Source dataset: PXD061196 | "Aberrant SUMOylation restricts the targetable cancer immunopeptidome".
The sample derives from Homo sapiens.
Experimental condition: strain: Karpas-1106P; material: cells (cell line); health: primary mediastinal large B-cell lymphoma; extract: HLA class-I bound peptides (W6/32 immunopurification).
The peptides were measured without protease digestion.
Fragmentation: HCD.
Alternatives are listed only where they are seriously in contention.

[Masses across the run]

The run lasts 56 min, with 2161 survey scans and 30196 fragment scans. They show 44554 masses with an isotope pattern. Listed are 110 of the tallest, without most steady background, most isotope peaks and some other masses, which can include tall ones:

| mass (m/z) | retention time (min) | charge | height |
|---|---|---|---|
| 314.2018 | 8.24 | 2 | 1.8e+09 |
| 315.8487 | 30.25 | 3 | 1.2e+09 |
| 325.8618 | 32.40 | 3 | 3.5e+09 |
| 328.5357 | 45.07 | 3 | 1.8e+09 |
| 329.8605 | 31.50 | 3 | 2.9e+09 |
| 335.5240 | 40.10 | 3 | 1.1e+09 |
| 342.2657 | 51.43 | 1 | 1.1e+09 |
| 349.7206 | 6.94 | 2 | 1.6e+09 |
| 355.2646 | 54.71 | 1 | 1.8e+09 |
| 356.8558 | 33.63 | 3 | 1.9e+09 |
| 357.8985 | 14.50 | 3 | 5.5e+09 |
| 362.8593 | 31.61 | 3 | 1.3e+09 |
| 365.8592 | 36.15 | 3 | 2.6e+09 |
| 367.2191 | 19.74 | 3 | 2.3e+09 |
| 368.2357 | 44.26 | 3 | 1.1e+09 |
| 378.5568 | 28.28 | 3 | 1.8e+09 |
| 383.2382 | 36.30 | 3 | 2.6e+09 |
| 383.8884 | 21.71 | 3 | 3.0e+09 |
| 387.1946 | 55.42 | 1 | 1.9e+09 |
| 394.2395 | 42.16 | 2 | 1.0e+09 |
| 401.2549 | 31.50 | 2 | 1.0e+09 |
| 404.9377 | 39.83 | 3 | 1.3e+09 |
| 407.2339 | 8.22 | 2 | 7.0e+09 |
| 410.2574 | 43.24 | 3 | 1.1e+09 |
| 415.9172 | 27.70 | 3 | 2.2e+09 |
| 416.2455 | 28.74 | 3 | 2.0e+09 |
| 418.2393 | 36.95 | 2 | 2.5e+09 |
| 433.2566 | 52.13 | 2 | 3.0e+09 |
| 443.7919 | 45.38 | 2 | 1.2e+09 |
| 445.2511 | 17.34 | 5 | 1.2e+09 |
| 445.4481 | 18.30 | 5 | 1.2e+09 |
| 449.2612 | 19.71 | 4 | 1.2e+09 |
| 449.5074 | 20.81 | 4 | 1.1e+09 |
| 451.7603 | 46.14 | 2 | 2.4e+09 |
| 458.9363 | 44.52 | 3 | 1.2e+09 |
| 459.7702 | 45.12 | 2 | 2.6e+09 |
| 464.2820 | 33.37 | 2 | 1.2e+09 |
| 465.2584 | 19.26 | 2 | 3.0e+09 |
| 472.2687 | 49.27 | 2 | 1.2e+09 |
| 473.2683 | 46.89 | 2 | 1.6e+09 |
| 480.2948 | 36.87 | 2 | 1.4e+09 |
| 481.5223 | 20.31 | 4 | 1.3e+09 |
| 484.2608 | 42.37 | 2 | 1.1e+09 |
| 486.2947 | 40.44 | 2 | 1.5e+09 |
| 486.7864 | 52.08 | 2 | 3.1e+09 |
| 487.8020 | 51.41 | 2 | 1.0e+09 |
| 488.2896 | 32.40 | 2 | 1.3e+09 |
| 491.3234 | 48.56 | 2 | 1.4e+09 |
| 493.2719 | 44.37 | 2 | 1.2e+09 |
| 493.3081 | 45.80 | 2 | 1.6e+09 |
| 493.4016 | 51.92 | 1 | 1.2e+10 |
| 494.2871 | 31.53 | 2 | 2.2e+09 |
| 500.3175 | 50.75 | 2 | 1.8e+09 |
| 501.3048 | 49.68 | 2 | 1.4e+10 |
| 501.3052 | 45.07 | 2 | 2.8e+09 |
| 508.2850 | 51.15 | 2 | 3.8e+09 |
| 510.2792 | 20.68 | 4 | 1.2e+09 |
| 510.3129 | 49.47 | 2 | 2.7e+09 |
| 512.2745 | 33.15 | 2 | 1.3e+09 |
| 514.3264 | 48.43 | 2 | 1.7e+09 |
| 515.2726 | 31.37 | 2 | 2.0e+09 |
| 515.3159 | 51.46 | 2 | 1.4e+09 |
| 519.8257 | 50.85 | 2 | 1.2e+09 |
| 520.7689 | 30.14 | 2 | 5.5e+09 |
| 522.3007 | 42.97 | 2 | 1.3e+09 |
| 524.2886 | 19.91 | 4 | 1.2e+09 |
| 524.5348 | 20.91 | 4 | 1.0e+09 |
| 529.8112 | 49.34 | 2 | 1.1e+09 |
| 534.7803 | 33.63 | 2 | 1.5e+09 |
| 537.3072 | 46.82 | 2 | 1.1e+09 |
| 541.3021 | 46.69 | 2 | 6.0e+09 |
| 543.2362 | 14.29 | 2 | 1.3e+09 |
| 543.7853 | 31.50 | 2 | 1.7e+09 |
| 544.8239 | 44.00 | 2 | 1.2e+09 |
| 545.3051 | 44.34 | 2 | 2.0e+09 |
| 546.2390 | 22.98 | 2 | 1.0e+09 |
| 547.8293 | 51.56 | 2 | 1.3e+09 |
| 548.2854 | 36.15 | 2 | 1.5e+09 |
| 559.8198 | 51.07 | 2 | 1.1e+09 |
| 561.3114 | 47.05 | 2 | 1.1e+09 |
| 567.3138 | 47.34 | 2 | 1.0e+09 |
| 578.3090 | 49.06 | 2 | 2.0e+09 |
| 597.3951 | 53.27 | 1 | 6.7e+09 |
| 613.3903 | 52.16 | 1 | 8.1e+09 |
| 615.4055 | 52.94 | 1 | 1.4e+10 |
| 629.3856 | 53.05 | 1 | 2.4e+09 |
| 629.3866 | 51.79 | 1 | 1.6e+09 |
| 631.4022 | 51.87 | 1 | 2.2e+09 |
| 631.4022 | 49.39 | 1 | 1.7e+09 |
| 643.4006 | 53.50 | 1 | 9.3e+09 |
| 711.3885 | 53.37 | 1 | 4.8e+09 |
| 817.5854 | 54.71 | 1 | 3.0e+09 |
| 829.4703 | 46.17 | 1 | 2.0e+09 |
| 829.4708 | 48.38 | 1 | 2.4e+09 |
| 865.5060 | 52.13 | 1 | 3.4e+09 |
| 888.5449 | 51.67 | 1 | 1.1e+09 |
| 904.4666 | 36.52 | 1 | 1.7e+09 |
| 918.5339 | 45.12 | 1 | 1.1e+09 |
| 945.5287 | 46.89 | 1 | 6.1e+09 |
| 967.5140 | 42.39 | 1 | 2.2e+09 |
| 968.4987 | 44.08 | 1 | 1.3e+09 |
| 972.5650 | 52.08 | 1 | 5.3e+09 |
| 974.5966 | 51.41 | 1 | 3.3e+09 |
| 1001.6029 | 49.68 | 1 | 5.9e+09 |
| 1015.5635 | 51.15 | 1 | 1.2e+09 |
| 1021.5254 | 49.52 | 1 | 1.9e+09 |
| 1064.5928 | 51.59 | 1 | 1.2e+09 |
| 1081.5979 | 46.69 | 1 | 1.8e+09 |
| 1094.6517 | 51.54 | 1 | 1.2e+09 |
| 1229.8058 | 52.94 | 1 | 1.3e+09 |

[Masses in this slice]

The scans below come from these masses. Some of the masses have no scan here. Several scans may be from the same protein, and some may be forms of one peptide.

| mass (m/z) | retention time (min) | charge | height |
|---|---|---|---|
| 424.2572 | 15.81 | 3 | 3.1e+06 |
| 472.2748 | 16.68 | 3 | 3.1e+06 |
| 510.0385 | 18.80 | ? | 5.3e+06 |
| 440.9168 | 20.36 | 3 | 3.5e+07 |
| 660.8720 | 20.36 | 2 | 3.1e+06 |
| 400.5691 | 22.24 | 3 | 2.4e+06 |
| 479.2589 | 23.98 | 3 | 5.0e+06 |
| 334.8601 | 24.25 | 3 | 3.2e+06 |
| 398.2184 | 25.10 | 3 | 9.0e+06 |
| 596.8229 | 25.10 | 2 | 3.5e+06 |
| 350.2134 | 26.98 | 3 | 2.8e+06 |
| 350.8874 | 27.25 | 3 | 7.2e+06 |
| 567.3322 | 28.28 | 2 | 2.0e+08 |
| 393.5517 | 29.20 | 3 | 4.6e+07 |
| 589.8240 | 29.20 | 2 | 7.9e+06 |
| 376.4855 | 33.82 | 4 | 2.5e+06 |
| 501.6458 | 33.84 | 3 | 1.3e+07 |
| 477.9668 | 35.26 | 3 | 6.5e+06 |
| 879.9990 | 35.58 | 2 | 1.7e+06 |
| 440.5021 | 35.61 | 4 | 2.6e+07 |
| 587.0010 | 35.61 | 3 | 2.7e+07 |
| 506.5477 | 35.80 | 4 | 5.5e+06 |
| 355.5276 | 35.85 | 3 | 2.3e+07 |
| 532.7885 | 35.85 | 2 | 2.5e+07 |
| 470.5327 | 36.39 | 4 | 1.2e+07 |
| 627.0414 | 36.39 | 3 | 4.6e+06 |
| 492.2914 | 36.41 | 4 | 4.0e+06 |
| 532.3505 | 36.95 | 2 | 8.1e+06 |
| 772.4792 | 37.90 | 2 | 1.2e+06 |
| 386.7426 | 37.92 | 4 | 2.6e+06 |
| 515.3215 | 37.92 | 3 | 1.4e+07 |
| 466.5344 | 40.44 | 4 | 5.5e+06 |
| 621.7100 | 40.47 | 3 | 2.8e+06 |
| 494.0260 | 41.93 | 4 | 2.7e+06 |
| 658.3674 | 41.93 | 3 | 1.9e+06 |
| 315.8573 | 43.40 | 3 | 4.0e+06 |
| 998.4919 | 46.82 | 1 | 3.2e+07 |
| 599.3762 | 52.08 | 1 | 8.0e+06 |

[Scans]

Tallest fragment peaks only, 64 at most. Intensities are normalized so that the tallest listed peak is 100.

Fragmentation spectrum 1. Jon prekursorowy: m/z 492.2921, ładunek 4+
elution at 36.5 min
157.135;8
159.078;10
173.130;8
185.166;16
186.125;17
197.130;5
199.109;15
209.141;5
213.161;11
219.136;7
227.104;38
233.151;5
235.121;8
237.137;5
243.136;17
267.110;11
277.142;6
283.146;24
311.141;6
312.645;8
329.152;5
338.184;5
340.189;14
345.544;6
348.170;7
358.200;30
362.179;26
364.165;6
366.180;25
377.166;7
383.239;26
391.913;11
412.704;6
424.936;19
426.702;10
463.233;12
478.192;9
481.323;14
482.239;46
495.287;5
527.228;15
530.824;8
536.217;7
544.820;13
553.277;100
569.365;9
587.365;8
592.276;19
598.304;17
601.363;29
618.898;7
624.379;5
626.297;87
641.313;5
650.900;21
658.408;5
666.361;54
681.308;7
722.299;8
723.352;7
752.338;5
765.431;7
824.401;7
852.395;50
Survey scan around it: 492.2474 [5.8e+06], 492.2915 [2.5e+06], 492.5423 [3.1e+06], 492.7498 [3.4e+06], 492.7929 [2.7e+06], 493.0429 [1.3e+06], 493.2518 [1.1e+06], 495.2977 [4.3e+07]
Assigned peaks: y4 482.239, y5 +A 553.277, y5++ 277.142, y6 +L 666.361, y7 +V 765.431, b2 +GK 186.125, b9++ 495.287, b10++ +V 544.820, b11++ +L 601.363, b12++ +V 650.900
Putative peptide: GKFM(+15.99)KPGKVVLVLAGRYS (confidence 90%)
Source protein: Large ribosomal subunit protein eL27 (RPL27, P61353)

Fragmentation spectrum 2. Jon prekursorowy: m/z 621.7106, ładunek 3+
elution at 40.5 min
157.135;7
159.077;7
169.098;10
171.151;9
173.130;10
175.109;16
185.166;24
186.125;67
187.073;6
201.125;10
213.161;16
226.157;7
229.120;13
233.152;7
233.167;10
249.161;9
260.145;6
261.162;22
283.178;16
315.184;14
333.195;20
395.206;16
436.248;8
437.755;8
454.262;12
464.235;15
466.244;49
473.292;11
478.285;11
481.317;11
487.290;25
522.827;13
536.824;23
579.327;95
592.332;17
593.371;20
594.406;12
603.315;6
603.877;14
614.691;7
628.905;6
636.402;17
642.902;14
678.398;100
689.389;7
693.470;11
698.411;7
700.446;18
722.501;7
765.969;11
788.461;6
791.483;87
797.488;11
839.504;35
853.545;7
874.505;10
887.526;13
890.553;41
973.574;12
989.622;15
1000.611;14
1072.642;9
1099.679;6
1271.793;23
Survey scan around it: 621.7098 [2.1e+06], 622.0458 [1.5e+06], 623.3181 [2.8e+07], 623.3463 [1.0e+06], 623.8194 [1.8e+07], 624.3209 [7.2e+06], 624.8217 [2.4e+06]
Assigned peaks: y3 +GRY 395.206, y4 +A 466.244, y5 +L 579.327, y6 +V 678.398, y7 +L 791.483, y8 +V 890.553, y9 +V 989.622, y12 +PGK 1271.793, y12++ 636.402, y13++ +K 700.446, y14++ +M 765.969, y15++ +F 839.504, b2 +GK 186.125, b3 +F 333.195, b4 +M 464.235, b5 +K 592.332, b6 +P 689.389, b8 +GK 874.505, b8++ 437.755, b9 +V 973.574, b9++ 487.290, b10 +V 1072.642, b10++ 536.824, b11++ +L 593.371, b12++ +V 642.902, b2-NH3 169.098, b3-H2O 315.184, b9-H2O++ 478.285, int(VL-CO) 185.166, int(VL) 213.161, int(KP) 226.157, int(MK) 260.145, int(KPG) 283.178, int(PGKVV) 481.317, int(PGKVVL) 594.406
Putative peptide: GKFMKPGKVVLVLAGRY (confidence 99%)
Source protein: Large ribosomal subunit protein eL27 (RPL27, P61353)

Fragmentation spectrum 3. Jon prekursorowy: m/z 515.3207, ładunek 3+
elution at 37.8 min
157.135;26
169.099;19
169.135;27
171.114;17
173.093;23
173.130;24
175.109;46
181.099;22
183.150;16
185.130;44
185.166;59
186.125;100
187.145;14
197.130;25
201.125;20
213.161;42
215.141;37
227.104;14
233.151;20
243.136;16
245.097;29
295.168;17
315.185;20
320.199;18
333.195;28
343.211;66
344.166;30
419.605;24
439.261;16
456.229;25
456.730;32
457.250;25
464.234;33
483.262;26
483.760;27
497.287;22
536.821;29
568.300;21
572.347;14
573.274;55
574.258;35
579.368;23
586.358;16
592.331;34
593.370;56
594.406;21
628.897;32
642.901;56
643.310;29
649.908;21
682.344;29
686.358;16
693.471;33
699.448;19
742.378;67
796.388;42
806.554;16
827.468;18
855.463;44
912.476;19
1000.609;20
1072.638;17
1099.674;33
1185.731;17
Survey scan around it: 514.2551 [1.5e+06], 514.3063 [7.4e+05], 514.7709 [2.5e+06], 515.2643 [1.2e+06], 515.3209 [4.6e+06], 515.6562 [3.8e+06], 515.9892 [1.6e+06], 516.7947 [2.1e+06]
Relative to scan 2, the neutral mass is about 319.17 Da lighter. Shared peaks include that scan's b2, b3, b4, b5, b10, b10++, b11++ and b12++.
Assigned peaks: b2 +GK 186.125, b3 +F 333.195, b4 +M 464.234, b5 +K 592.331, b10 1072.638, b10++ 536.821, b11 +L 1185.731, b11++ 593.370, b12++ +V 642.901, b13++ +L 699.448, b2-NH3 169.099, b3-H2O 315.185
Putative peptide: GKFMKPGKVVLVLAG (confidence 99%)
Source protein: Large ribosomal subunit protein eL27 (RPL27, P61353)

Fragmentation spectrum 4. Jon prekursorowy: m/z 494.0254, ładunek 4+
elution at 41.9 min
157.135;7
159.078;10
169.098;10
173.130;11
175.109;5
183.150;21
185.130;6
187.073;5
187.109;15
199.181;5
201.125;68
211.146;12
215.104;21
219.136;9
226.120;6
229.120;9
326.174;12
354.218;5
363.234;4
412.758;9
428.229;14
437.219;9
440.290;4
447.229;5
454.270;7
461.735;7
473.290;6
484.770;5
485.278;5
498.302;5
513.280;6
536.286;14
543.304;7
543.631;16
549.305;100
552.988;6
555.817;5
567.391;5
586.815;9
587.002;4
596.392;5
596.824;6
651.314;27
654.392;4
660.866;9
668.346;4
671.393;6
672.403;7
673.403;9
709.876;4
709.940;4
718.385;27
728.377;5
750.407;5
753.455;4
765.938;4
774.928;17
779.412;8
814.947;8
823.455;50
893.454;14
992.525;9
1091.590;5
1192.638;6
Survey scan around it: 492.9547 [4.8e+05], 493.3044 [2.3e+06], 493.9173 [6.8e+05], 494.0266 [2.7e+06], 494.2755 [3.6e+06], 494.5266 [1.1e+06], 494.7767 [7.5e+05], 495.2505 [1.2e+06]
Assigned peaks: y3 +FRD 437.219, y4 +V 536.286, y5 +D 651.314, y6 +K 779.412, y7 +N 893.454, y7++ 447.229, y8 +V 992.525, y9 +V 1091.590, y10 +T 1192.638, y10++ 596.824, y11++ +K 660.866, y12++ +D 718.385, y13++ +L 774.928, y14++ +P 823.455, y14+++ 549.305, y15+++ +I 587.002, b2 +VD 215.104, y12-NH3++ 709.876, y14-NH3++ 814.947, a2 187.109, int(TV-CO) 173.130, int(IP-CO) 183.150, int(TV) 201.125, int(IP) 211.146, int(DI) 229.120, int(DIP) 326.174, int(PLDK) 454.270
Putative peptide: VDIPLDKTVVNKDVFRD (confidence 99%)
Source protein: Large ribosomal subunit protein eL27 (RPL27, P61353)

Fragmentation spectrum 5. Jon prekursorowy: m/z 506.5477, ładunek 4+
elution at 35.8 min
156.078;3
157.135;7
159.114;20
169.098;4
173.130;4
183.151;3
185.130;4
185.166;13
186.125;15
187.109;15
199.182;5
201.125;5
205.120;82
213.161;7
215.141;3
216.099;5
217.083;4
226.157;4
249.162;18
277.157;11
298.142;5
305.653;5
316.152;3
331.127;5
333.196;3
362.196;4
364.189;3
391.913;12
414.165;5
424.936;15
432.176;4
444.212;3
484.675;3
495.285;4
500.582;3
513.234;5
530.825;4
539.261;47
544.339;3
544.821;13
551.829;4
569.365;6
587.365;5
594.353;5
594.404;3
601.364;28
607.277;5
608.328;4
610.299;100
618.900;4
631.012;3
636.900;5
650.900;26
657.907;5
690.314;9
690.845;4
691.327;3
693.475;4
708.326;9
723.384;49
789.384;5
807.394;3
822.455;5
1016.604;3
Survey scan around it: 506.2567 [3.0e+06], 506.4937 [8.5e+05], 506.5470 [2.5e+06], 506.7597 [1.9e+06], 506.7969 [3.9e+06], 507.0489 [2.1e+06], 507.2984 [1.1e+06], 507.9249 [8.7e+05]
Compared with scan 1, this peptide measures about 57.02 Da heavier. Shared peaks include that scan's b2, b9++, b10++, b11++ and b12++. Moved by the same mass, divided by the ion's charge: scan 1's y4 to 539.261 (y5 here), y5 to 610.299 (y6 here), y5++ to 305.653 (y6++ here), y6 to 723.384 (y7 here), y7 to 822.455 (y8 here).
Assigned peaks: y5 539.261, y6 +A 610.299, y6++ 305.653, y7 +L 723.384, y7++ 362.196, y8 +V 822.455, b2 +GK 186.125, b3 +F 333.196, b5 +M(+15.99)K 608.328, b9++ 495.285, b10++ +V 544.821, b11++ +L 601.364, b12++ +V 650.900, y10-H2O 1016.604, b2-NH3 169.098, int(LA-CO) 157.135, int(LA) 185.130, int(VL-CO) 185.166, int(VL) 213.161, int(KP) 226.157, int(PGKVVL) 594.404
Putative peptide: GKFM(+15.99)KPGKVVLVLAGRYSG (confidence 99%)
Source protein: Large ribosomal subunit protein eL27 (RPL27, P61353)

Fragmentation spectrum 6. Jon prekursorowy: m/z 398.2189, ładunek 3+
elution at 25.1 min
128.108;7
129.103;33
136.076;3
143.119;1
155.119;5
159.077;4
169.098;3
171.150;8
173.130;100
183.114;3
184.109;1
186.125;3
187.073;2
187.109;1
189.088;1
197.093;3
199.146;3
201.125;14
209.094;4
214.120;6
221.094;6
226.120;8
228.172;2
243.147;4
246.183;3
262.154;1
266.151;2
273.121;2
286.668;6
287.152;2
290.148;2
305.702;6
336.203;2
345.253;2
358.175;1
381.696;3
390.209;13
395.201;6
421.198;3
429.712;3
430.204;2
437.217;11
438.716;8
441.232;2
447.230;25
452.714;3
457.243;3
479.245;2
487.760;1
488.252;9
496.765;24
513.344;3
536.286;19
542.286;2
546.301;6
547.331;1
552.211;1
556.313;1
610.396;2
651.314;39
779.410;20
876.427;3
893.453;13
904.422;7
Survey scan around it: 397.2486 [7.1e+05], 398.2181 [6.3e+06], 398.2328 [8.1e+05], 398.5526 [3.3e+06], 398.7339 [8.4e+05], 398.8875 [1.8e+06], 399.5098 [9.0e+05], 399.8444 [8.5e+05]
Against scan 4, the neutral mass is about 780.44 Da lighter. Recurring here: scan 4's y3, y4, y5, y6, y7 and y7++.
Assigned peaks: y2 +RD 290.148, y3 +F 437.217, y4 +V 536.286, y5 +D 651.314, y6 +K 779.410, y6++ 390.209, y7 +N 893.453, y7++ 447.230, y8++ +V 496.765, y9++ +V 546.301, b2 +TV 201.125, y2-NH3 273.121, y6-NH3++ 381.696, y7-NH3 876.427, y7-NH3++ 438.716, y8-H2O++ 487.760, y8-NH3++ 488.252, b2-H2O 183.114, a2 173.130, int(VV-CO) 171.150, int(VN-CO) 186.125, int(VV) 199.146, int(VN) 214.120, int(NK) 243.147, int(NKD) 358.175, int(VNKD) 457.243
Putative peptide: TVVNKDVFRD (confidence 99%)
Source protein: Large ribosomal subunit protein eL27 (RPL27, P61353)

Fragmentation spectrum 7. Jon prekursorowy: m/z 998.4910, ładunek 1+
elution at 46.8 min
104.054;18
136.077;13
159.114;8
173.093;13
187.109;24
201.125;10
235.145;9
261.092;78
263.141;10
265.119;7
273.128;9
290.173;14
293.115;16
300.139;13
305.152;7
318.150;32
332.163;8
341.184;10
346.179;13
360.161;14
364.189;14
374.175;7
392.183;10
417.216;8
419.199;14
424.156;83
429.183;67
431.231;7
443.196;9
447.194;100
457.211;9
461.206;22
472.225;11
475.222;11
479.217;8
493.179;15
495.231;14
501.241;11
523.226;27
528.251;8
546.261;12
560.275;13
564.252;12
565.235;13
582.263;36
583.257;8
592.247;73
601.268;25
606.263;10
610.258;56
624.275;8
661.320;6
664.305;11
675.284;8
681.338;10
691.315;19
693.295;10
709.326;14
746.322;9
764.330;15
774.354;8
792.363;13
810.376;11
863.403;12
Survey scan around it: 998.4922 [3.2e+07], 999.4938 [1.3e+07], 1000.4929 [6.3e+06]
Assigned peaks: y3 +TAV 290.173, b2 +SV 187.109, b3 +M 318.150, b4 +E 447.194, b5 +Y 610.258, b6 +V 709.326, b7 +T 810.376, b4-H2O 429.183, b5-H2O 592.247, b6-H2O 691.315, b7-H2O 792.363, b8-H2O 863.403, a2 159.114, a4 419.199, a5 582.263, int(TA) 173.093, int(VT) 201.125, int(YV-CO) 235.145, int(ME) 261.092, int(YV) 263.141, int(EY-CO) 265.119, int(EY) 293.115, int(YVT-H2O) 346.179, int(VME) 360.161, int(YVT) 364.189, int(EYV-H2O) 374.175, int(EYV) 392.183, int(MEY) 424.156, int(VMEY) 523.226, immonium M 104.054, immonium Y 136.077
Putative peptide: SVMEYVTAV (confidence 99%)
Source protein: KAT8 regulatory NSL complex subunit 3 (KANSL3, Q9P2N6)

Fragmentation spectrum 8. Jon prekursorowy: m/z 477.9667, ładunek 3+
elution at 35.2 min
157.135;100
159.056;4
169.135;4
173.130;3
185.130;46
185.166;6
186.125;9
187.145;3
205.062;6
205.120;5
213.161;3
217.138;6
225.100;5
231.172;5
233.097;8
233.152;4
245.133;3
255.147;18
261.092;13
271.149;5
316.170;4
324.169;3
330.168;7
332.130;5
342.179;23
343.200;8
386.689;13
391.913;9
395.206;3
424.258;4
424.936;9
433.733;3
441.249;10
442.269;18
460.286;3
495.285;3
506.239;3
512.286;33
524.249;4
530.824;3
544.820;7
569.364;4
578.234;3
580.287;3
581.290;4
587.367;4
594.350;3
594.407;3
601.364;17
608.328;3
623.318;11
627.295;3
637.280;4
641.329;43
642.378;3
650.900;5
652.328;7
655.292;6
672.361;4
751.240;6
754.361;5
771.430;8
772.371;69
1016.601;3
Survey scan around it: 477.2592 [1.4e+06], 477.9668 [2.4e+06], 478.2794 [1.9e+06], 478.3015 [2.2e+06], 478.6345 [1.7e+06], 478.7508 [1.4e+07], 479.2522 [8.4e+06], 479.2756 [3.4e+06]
Compared with scan 1, the neutral mass is about 534.26 Da lighter. The peaks in common include that scan's b2, b9++, b10++, b11++ and b12++. Shifted by that mass: scan 1's y7 to 231.172 (y2 here).
Assigned peaks: y2 +VL 231.172, b2 +GK 186.125, b5 +FM(+15.99)K 608.328, b9++ 495.285, b10++ +V 544.820, b11++ +L 601.364, b12++ +V 650.900, y2-H2O 213.161, b3-NH3 316.170, b12-NH3++ 642.378
Putative peptide: GKFM(+15.99)KPGKVVLVL (confidence 90%)
Source protein: Large ribosomal subunit protein eL27 (RPL27, P61353)

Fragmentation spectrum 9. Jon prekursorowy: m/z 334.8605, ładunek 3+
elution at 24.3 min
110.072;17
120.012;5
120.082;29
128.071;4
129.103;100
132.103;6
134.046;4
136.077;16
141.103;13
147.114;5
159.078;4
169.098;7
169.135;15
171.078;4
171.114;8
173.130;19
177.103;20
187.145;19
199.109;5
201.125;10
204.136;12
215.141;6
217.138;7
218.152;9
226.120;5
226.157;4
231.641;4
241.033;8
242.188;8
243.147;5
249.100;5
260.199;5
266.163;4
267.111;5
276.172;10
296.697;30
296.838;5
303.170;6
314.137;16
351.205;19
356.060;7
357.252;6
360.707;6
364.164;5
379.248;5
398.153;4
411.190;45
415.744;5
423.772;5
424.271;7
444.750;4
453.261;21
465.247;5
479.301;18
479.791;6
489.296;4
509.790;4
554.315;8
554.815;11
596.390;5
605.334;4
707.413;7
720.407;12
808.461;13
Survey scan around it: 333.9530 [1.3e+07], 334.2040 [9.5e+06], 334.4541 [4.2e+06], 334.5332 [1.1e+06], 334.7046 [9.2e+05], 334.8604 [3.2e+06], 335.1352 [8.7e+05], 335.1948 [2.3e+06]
Assigned peaks: y2 +KG 204.136, y3 +F 351.205, y4 +K 479.301, y5++ +L 296.697, y6 +D 707.413, y7 +T 808.461, y8++ +P 453.261, b4 411.190, y4-NH3++ 231.641, y8-NH3++ 444.750, b2-H2O 177.103, int(PTD) 314.137, immonium F 120.082
Putative peptide: PPTDLKFKG (confidence 99%)
Source protein: Vesicle-associated membrane protein-associated protein A (VAPA, Q9P0L0)

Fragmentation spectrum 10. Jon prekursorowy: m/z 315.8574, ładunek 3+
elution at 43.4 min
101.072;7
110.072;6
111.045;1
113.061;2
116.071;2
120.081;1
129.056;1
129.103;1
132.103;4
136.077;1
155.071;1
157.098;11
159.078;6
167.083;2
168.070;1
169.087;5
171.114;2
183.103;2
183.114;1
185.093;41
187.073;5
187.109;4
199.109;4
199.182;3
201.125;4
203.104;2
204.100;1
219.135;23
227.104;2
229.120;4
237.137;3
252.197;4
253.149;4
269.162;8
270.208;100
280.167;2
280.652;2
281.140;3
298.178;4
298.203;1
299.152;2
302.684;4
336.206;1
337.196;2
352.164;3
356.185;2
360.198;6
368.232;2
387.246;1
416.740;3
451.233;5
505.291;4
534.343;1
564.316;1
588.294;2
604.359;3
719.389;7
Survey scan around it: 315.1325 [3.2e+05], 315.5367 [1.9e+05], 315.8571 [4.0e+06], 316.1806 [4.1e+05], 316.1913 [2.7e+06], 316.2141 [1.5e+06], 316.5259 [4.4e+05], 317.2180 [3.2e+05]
Assigned peaks: y1 +L 132.103, y2 +H 269.162, y3 +V 368.232, y4 +H 505.291, y4++ 253.149, y5 +V 604.359, y5++ 302.684, y6 +D 719.389, y6++ 360.198, y7++ +I 416.740, a2 199.182, immonium H 110.072
Putative peptide: LIDVHVHL (confidence 99%)
Source protein: Multifunctional protein CAD (CAD, P27708)

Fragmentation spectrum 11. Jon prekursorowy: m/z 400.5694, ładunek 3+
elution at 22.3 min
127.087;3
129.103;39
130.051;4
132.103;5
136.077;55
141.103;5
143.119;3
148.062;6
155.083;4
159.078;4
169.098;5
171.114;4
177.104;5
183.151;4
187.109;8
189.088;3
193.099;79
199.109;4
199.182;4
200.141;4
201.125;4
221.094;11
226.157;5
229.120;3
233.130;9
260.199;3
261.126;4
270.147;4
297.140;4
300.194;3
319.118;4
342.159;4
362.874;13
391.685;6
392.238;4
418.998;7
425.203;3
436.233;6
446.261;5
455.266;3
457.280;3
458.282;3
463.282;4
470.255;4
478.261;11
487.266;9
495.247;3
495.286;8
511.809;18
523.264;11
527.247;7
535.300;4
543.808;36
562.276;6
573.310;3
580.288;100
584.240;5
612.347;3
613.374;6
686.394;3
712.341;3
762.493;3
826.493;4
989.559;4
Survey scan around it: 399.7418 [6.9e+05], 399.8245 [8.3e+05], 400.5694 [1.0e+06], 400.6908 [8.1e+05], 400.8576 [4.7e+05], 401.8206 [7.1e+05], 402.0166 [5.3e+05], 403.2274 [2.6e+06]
Assigned peaks: y1 +I 132.103, y2 +K 260.199, y6 826.493, y7 +Y 989.559, y7++ 495.286, y8++ +P 543.808, y8+++ 362.874, y6-CH4SO 762.493, y7-CH4SO++ 463.282, y8-CH4SO++ 511.809, y8-NH3++ 535.300, a2 183.151, immonium Y 136.077
Putative peptide: IPYM(+15.99)KKYKI (confidence 98%)
Source protein: Methylsterol monooxygenase 1 (MSMO1, Q15800)

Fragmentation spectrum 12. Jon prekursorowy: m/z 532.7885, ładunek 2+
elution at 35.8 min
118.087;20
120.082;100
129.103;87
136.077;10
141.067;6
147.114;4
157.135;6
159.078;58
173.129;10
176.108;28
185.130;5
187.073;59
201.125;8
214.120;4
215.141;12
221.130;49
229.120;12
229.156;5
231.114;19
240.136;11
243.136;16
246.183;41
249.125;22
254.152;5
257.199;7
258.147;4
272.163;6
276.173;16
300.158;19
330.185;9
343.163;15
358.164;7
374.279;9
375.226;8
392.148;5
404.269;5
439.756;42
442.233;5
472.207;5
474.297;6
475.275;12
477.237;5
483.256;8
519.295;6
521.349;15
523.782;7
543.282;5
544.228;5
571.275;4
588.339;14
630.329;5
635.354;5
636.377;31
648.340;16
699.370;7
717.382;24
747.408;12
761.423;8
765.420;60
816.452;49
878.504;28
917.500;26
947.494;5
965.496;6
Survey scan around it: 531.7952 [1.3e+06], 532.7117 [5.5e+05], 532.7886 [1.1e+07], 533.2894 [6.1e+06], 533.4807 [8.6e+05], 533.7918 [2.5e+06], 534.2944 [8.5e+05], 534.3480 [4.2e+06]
Assigned peaks: y1 +V 118.087, y2 +K 246.183, y3 +K 374.279, y4 +F 521.349, y5 +D 636.377, y6 +E 765.420, y7 +L 878.504, y7++ 439.756, y8++ +A 475.275, b2 +DA 187.073, b3 +L 300.158, b5 +ED 544.228, b8 +FKK 947.494, y2-NH3 229.156, y6-H2O 747.408, a2 159.078, a3 272.163, precursor-H2O++ 523.782, int(AL-CO) 157.135, int(AL) 185.130, int(LE-CO) 215.141, int(LE) 243.136, int(KK) 257.199, int(FK) 276.173, int(LED) 358.164, int(EDF) 392.148, int(FKK) 404.269, int(DFKK) 519.295, immonium F 120.082
Putative peptide: DALEDFKKV (confidence 99%)
Source protein: Tetratricopeptide repeat protein 32 (TTC32, Q5I0X7)

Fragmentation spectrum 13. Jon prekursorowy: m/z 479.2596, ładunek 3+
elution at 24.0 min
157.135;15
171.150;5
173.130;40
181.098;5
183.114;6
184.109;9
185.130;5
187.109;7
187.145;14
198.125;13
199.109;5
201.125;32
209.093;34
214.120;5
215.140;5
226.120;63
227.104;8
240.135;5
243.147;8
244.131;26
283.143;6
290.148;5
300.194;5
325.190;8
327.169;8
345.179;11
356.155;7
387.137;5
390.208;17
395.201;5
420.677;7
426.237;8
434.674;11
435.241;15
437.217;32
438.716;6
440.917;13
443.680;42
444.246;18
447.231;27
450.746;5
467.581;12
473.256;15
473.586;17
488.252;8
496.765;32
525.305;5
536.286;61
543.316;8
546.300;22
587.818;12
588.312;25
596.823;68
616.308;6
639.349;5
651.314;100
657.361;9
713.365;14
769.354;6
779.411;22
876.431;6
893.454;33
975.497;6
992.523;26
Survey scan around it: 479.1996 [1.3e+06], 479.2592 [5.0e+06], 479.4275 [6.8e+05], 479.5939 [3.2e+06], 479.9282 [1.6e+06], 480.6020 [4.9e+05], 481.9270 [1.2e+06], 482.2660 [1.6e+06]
Relative to scan 6, this peptide measures about 243.12 Da heavier. Recurring here: that scan's y4, y5, y6, y6++, y7, y7++, y8++ and y9++. Moved by the same mass: that scan's b2 to 444.246 (b4 here).
Assigned peaks: y2 +RD 290.148, y3 +F 437.217, y4 +V 536.286, y5 +D 651.314, y6 +K 779.411, y6++ 390.208, y7 +N 893.454, y7++ 447.231, y8 +V 992.523, y8++ 496.765, y9++ +V 546.300, y10++ +T 596.823, y11+++ +K 440.917, b2 +DK 244.131, b3 +T 345.179, b4 +V 444.246, b5 +V 543.316, b6 +N 657.361, b8++ +KD 450.746, y7-NH3 876.431, y7-NH3++ 438.716, y8-NH3 975.497, y8-NH3++ 488.252, y10-H2O++ 587.818, y10-NH3++ 588.312, b2-H2O 226.120, b2-NH3 227.104, b3-H2O 327.169, b4-H2O 426.237, b5-H2O 525.305, b6-H2O 639.349, precursor-H2O+++ 473.256, precursor-NH3+++ 473.586, int(TV-CO) 173.130, int(TV-H2O) 183.114, int(TV) 201.125, int(VN) 214.120, int(NK) 243.147, int(TVV) 300.194
Putative peptide: DKTVVNKDVFRD (confidence 99%)
Source protein: Large ribosomal subunit protein eL27 (RPL27, P61353)

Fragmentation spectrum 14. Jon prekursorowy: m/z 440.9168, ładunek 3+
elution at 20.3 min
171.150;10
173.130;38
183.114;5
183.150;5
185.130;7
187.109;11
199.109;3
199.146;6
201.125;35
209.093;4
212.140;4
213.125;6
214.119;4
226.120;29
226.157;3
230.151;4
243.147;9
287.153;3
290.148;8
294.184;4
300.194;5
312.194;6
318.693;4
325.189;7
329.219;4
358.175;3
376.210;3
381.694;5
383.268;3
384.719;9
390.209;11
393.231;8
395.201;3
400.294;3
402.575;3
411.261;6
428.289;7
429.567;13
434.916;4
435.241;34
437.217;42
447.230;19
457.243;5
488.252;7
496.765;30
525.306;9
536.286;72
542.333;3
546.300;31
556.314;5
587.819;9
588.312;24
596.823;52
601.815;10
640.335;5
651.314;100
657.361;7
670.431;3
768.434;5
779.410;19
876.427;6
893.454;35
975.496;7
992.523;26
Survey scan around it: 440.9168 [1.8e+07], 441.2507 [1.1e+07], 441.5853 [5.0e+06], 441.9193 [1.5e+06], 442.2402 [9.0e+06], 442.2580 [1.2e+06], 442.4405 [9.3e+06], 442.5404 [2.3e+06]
Compared with scan 13, the neutral mass is about 115.03 Da lighter. Recurring here: scan 13's y6, y6++, y7, y7++, y8, y8++, y9++ and y10++. Moved by the same mass, divided by the ion's charge: scan 13's b3 to 230.151 (b2 here), b4 to 329.219 (b3 here), b5 to 428.289 (b4 here), b6 to 542.333 (b5 here), b8++ to 393.231 (b7++ here).
Assigned peaks: y2 +RD 290.148, y3 +F 437.217, y4 +V 536.286, y5 +D 651.314, y6 +K 779.410, y6++ 390.209, y7 +N 893.454, y7++ 447.230, y8 +V 992.523, y8++ 496.765, y9++ +V 546.300, y10++ +T 596.823, b2 +KT 230.151, b3 +V 329.219, b4 +V 428.289, b5 +N 542.333, b6 +K 670.431, b7++ +D 393.231, y6-NH3++ 381.694, y7-NH3 876.427, y8-NH3 975.496, y8-NH3++ 488.252, y10-H2O++ 587.819, y10-NH3++ 588.312, b2-H2O 212.140, b2-NH3 213.125, b3-NH3 312.194, b4-NH3 411.261, b5-NH3 525.306, b7-NH3 768.434, b7-NH3++ 384.719, a4 400.294, precursor-H2O+++ 434.916, precursor-NH3+++ 435.241, int(VV-CO) 171.150, int(TV-CO) 173.130, int(TV-H2O) 183.114, int(VV) 199.146, int(TV) 201.125, int(VN) 214.119, int(NK) 243.147, int(TVV) 300.194, int(NKD) 358.175, int(VNKD) 457.243
Putative peptide: KTVVNKDVFRD (confidence 99%)
Source protein: Large ribosomal subunit protein eL27 (RPL27, P61353)

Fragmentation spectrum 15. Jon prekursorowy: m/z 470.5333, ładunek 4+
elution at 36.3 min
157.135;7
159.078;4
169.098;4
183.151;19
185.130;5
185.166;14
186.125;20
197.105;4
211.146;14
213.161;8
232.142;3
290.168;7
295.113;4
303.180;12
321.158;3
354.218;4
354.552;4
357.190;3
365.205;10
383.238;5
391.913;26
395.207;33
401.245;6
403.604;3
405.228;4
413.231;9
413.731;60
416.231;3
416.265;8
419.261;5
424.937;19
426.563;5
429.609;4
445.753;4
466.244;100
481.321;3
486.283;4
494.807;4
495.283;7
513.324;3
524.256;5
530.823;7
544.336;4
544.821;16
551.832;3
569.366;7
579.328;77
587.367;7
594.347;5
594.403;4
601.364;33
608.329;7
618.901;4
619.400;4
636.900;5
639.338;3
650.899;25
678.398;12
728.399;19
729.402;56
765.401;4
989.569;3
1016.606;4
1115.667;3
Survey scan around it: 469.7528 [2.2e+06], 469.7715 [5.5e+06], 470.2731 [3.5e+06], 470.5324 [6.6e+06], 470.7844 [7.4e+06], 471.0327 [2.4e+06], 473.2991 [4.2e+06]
Relative to scan 2, this peptide measures about 15.99 Da heavier. The peaks in common include that scan's b2, y3, y4, y5 and y6. Moved by the same mass, divided by the ion's charge: scan 2's b5 to 608.329, b8++ to 445.753, b9 to 989.569, b9++ to 495.283, b10++ to 544.821.
Assigned peaks: y3 +GRY 395.207, y4 +A 466.244, y5 +L 579.328, y5++ 290.168, y6 +V 678.398, b2 +GK 186.125, b5 +FM(+15.99)K 608.329, b8++ +PGK 445.753, b9 +V 989.569, b9++ 495.283, b10++ +V 544.821, b11++ +L 601.364, b11+++ 401.245, b12++ +V 650.899, y2-NH3 321.158, b2-NH3 169.098, b4-CH4SO 416.231, b9-H2O++ 486.283, int(LA-CO) 157.135, int(LA) 185.130, int(VL-CO) 185.166, int(VL) 213.161, int(FM(+15.99)) 295.113, int(PGKVVL) 594.403
Putative peptide: GKFM(+15.99)KPGKVVLVLAGRY (confidence 99%)
Source protein: Large ribosomal subunit protein eL27 (RPL27, P61353)

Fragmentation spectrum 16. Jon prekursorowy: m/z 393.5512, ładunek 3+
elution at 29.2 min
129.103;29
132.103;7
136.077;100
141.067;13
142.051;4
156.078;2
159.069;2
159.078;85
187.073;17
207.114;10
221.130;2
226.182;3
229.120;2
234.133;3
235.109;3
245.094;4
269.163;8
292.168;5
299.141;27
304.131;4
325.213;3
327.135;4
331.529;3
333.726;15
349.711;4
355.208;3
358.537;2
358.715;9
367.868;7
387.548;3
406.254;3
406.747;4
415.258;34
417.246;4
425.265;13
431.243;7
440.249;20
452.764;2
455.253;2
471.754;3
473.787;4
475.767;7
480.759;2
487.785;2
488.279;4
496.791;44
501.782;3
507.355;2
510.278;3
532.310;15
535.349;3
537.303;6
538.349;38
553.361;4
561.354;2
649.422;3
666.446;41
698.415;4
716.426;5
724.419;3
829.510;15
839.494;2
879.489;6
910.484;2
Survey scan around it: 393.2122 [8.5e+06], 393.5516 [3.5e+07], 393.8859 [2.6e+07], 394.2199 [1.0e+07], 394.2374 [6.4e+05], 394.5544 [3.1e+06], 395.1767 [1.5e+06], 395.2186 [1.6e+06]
Assigned peaks: y1 +I 132.103, y2 +H 269.163, y3 +R 425.265, y4 +L 538.349, y5 +K 666.446, y5++ 333.726, y6 +Y 829.510, y6++ 415.258, y7++ +Y 496.791, y7+++ 331.529, y8++ +A 532.310, y8+++ 355.208, b2 +DA 187.073, b7 910.484, y5-NH3 649.422, y5-NH3++ 325.213, y6-NH3++ 406.747, y7-NH3++ 488.279, a2 159.078, precursor-H2O+++ 387.548, int(AY-CO) 207.114, int(AY) 235.109, int(YK) 292.168, int(YY-CO) 299.141, int(YY) 327.135, int(KLRH) 535.349, int(YKLR) 561.354, immonium Y 136.077
Putative peptide: DAYYKLRHI (confidence 99%)
Source protein: 116 kDa U5 small nuclear ribonucleoprotein component (EFTUD2, Q15029)

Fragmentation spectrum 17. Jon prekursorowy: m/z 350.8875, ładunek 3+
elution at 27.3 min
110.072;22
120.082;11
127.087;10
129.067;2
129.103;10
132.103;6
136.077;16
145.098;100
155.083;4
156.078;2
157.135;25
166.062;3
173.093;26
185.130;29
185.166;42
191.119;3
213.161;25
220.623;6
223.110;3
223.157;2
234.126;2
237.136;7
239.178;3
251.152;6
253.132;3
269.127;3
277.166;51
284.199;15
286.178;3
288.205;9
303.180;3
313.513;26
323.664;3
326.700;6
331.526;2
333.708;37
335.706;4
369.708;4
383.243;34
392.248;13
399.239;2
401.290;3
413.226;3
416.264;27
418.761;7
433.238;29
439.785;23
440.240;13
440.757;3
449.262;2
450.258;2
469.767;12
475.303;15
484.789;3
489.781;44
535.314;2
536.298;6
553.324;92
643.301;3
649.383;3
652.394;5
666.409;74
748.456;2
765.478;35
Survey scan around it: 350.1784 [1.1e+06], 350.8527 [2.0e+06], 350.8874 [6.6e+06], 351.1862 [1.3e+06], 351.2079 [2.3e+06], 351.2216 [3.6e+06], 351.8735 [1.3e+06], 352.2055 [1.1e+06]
Assigned peaks: y1 +I 132.103, y2 +R 288.205, y3 +Q 416.264, y4 +H 553.324, y4++ 277.166, y5 +I 666.409, y5++ 333.708, y6 +V 765.478, y6++ 383.243, y7++ +L 439.785, y8++ +A 475.303, b2 +TA 173.093, b3 +L 286.178, y3-NH3 399.239, y4-H2O 535.314, y4-NH3 536.298, y5-NH3 649.383, y6-NH3 748.456, b2-H2O 155.083, a2 145.098, int(AL-CO) 157.135, int(AL) 185.130, int(LV-CO) 185.166, int(LV) 213.161, int(IH-CO) 223.157, int(IH) 251.152, int(ALV) 284.199, immonium H 110.072
Putative peptide: TALVIHQRI (confidence 99%)
Source protein: Zinc finger protein 689 (ZNF689, Q96CS4)

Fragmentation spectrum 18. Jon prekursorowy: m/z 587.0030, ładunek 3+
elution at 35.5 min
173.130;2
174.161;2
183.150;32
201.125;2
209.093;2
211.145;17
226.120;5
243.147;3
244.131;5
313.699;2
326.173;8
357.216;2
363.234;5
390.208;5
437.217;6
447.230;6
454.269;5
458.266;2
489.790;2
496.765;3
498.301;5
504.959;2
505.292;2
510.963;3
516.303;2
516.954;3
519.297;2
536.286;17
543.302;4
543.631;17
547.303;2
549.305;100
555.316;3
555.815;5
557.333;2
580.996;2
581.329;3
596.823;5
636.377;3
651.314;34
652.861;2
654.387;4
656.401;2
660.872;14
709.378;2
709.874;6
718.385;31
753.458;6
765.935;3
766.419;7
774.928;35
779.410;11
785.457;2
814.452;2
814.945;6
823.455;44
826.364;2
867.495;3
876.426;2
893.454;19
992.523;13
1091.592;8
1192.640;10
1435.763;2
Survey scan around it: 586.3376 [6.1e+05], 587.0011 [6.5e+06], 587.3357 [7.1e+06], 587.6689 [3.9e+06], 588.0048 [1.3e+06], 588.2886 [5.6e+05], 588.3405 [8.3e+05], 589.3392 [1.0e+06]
Against scan 4, this peptide measures about 214.09 Da lighter. The peaks in common include scan 4's y9, y10, y10++, y11++, y12++, y13++, y14++ and y14+++.
Assigned peaks: y3 +FRD 437.217, y4 +V 536.286, y5 +D 651.314, y6 +K 779.410, y6++ 390.208, y7 +N 893.454, y7++ 447.230, y8 +V 992.523, y8++ 496.765, y9 +V 1091.592, y10 +T 1192.640, y10++ 596.823, y11++ +K 660.872, y12 +D 1435.763, y12++ 718.385, y13++ +L 774.928, y13+++ 516.954, y14++ +P 823.455, y14+++ 549.305, b2 +IP 211.145, y7-NH3 876.426, y12-H2O++ 709.378, y12-NH3++ 709.874, y13-NH3++ 766.419, y14-H2O++ 814.452, y14-NH3++ 814.945, a2 183.150, precursor-H2O+++ 580.996, precursor-NH3+++ 581.329, int(TV-CO) 173.130, int(TV) 201.125, int(NK) 243.147, int(DK) 244.131, int(PLD) 326.173, int(LDK) 357.216, int(PLDK) 454.269, int(LDKT) 458.266, int(PLDKT) 555.316, int(PLDKTV) 654.387
Putative peptide: IPLDKTVVNKDVFRD (confidence 99%)
Source protein: Large ribosomal subunit protein eL27 (RPL27, P61353)

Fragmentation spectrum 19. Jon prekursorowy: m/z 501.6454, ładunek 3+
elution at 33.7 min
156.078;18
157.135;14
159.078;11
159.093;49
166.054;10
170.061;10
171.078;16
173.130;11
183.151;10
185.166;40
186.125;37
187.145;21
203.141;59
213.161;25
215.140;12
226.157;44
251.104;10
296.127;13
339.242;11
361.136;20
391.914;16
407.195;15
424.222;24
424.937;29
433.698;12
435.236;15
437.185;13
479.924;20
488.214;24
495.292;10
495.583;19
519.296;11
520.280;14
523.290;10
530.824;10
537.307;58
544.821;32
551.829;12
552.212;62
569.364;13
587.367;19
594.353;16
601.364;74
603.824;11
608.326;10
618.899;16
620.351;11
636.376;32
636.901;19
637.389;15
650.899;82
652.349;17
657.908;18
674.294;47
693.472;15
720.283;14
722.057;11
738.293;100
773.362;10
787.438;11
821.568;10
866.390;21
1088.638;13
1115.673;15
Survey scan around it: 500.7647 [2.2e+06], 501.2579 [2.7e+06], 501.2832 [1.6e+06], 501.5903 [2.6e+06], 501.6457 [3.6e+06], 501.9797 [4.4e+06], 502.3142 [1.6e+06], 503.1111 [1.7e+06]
Relative to scan 8, this peptide measures about 71.04 Da heavier. The peaks in common include scan 8's b2, b5, b9++, b10++, b11++ and b12++.
Assigned peaks: y2 +LA 203.141, b2 +GK 186.125, b5 +FM(+15.99)K 608.326, b9++ 495.292, b10 +V 1088.638, b10++ 544.821, b11++ +L 601.364, b12++ +V 650.899
Putative peptide: GKFM(+15.99)KPGKVVLVLA (confidence 90%)
Source protein: Large ribosomal subunit protein eL27 (RPL27, P61353)

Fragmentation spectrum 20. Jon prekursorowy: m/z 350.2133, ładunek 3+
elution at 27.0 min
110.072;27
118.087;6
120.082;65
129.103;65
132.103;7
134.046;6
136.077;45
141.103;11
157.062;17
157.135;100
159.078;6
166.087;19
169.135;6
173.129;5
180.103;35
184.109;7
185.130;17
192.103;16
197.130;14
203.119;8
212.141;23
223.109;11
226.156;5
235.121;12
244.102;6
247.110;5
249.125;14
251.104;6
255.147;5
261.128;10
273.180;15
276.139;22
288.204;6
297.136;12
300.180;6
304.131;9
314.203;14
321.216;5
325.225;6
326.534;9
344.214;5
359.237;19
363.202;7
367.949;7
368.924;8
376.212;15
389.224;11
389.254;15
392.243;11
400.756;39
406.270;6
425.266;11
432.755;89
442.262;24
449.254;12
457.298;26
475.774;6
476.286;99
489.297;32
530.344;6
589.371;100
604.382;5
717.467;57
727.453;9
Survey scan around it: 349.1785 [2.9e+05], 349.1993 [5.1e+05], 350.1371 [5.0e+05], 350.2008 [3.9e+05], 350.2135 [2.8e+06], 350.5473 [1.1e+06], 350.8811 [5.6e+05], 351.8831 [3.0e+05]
Assigned peaks: y1 +L 132.103, y2 +R 288.204, y3 +T 389.254, y4 +S 476.286, y5 +L 589.371, y6 +K 717.467, y6++ 359.237, y7++ +M(+15.99) 432.755, y8++ +L 489.297, y8+++ 326.534, b2 +AL 185.130, y7-CH4SO++ 400.756, y8-CH4SO++ 457.298, a2 157.135, int(LM(+15.99)) 261.128, int(M(+15.99)K) 276.139, int(LM(+15.99)K) 389.224
Putative peptide: ALM(+15.99)KLSTRL (confidence 99%)
Source protein: AP-1 complex subunit gamma-like 2 (AP1G2, O75843)

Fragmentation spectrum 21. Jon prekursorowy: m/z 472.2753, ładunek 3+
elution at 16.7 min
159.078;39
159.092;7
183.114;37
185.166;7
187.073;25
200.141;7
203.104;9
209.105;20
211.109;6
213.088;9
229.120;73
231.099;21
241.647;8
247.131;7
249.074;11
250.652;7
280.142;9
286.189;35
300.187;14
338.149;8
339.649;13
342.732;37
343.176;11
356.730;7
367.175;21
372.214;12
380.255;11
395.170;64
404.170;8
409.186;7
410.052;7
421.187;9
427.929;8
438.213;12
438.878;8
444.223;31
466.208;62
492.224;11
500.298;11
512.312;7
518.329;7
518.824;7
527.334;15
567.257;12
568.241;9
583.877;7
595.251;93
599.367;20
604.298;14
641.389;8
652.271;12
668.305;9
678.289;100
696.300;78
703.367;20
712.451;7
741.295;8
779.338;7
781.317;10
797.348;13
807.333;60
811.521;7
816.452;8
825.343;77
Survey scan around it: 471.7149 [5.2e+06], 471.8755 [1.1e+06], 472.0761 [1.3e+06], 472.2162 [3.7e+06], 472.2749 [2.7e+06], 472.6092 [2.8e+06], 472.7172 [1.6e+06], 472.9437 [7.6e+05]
Assigned peaks: y2 +DD 249.074, y5 +KNI 604.298, y6 +V 703.367, y7 +I 816.452, b5 500.298, b5++ 250.652, b6 +V 599.367, b6++ 300.187, b7 +I 712.451, b7++ 356.730, b8 +V 811.521, b10++ +KN 527.334, b11++ +I 583.877, b12++ +D 641.389, b5-H2O++ 241.647, b10-H2O++ 518.329, b10-NH3++ 518.824
Putative peptide: SGRKAVIVKNIDD (confidence 90%)
Source protein: Large ribosomal subunit protein eL27 (RPL27, P61353)

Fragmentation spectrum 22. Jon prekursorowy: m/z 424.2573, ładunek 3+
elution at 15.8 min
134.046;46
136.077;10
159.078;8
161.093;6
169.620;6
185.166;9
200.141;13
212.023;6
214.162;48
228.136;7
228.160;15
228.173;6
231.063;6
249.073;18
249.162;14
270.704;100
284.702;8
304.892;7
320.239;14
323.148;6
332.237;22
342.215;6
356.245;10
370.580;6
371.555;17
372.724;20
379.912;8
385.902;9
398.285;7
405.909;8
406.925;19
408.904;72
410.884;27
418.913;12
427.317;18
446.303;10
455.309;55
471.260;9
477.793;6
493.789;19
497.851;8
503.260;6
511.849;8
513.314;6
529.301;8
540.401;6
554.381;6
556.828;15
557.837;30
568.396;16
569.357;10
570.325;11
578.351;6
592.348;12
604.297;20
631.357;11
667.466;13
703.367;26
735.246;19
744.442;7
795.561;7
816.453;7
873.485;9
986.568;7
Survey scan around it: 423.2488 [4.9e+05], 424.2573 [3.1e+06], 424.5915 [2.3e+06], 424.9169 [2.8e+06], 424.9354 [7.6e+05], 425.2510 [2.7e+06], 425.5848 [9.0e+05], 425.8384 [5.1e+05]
Compared with scan 21, the neutral mass is about 144.05 Da lighter. The peaks in common include that scan's y2, y5, y6 and y7. Moved by the same mass, divided by the ion's charge: scan 21's b5 to 356.245 (b3 here), b6 to 455.309 (b4 here), b6++ to 228.160 (b4++ here), b7 to 568.396 (b5 here), b7++ to 284.702 (b5++ here).
Assigned peaks: y1 +D 134.046, y2 +D 249.073, y5 +KNI 604.297, y6 +V 703.367, y7 +I 816.453, y10++ +KAV 557.837, b3 +RKA 356.245, b4 +V 455.309, b4++ 228.160, b5 +I 568.396, b5++ 284.702, b6 +V 667.466, b7 +K 795.561, b7++ 398.285, b9++ +NI 511.849, y2-H2O 231.063, b3-H2O++ 169.620, b8-H2O++ 446.303, a4 427.317, a5 540.401, int(VKN) 342.215, int(KNID) 471.260
Putative peptide: RKAVIVKNIDD (confidence 99%)
Source protein: Large ribosomal subunit protein eL27 (RPL27, P61353)

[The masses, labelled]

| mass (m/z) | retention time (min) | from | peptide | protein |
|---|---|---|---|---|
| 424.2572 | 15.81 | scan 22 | RKAVIVKNIDD | RPL27 |
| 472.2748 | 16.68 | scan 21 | SGRKAVIVKNIDD | RPL27 |
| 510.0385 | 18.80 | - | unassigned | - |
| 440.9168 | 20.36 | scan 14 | KTVVNKDVFRD | RPL27 |
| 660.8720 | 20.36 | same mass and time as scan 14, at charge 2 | KTVVNKDVFRD | RPL27 |
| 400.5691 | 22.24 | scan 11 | IPYM(+15.99)KKYKI | MSMO1 |
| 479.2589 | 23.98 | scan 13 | DKTVVNKDVFRD | RPL27 |
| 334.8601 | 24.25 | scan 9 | PPTDLKFKG | VAPA |
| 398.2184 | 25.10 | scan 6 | TVVNKDVFRD | RPL27 |
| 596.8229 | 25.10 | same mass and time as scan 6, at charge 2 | TVVNKDVFRD | RPL27 |
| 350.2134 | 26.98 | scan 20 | ALM(+15.99)KLSTRL | AP1G2 |
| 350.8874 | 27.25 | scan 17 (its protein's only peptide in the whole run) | TALVIHQRI | ZNF689 (rests on one peptide) |
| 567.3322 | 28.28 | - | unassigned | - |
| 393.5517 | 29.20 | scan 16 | DAYYKLRHI | EFTUD2 |
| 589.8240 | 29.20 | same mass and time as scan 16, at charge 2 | DAYYKLRHI | EFTUD2 |
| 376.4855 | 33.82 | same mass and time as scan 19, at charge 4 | GKFM(+15.99)KPGKVVLVLA | RPL27 |
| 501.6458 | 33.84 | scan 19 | GKFM(+15.99)KPGKVVLVLA | RPL27 |
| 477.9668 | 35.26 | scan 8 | GKFM(+15.99)KPGKVVLVL | RPL27 |
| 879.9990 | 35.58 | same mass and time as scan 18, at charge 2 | IPLDKTVVNKDVFRD | RPL27 |
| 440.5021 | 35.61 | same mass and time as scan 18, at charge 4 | IPLDKTVVNKDVFRD | RPL27 |
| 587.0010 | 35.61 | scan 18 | IPLDKTVVNKDVFRD | RPL27 |
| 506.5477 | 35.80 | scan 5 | GKFM(+15.99)KPGKVVLVLAGRYSG | RPL27 |
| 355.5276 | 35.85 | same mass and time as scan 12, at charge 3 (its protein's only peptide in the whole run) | DALEDFKKV | TTC32 (rests on one peptide) |
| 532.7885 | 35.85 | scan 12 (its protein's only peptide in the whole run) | DALEDFKKV | TTC32 (rests on one peptide) |
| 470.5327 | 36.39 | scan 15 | GKFM(+15.99)KPGKVVLVLAGRY | RPL27 |
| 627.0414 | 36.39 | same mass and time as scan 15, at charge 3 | GKFM(+15.99)KPGKVVLVLAGRY | RPL27 |
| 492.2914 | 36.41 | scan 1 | GKFM(+15.99)KPGKVVLVLAGRYS | RPL27 |
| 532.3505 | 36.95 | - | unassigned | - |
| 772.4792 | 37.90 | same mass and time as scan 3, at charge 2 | GKFMKPGKVVLVLAG | RPL27 |
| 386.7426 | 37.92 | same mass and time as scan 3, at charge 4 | GKFMKPGKVVLVLAG | RPL27 |
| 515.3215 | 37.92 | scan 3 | GKFMKPGKVVLVLAG | RPL27 |
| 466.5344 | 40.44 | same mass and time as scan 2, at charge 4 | GKFMKPGKVVLVLAGRY | RPL27 |
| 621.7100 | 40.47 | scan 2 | GKFMKPGKVVLVLAGRY | RPL27 |
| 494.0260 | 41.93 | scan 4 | VDIPLDKTVVNKDVFRD | RPL27 |
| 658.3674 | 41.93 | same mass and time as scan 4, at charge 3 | VDIPLDKTVVNKDVFRD | RPL27 |
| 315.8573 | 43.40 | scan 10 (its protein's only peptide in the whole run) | LIDVHVHL | CAD (rests on one peptide) |
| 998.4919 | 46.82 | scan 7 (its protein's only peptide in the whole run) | SVMEYVTAV | KANSL3 (rests on one peptide) |
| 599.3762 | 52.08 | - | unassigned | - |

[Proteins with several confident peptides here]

- Scans 1, 2, 3, 4, 5, 6, 8, 13, 14, 15, 18, 19, 21 and 22: 13 peptides of Large ribosomal subunit protein eL27 (RPL27, P61353). These scans cover residues 2-31 and 87-103 of its 136 residues.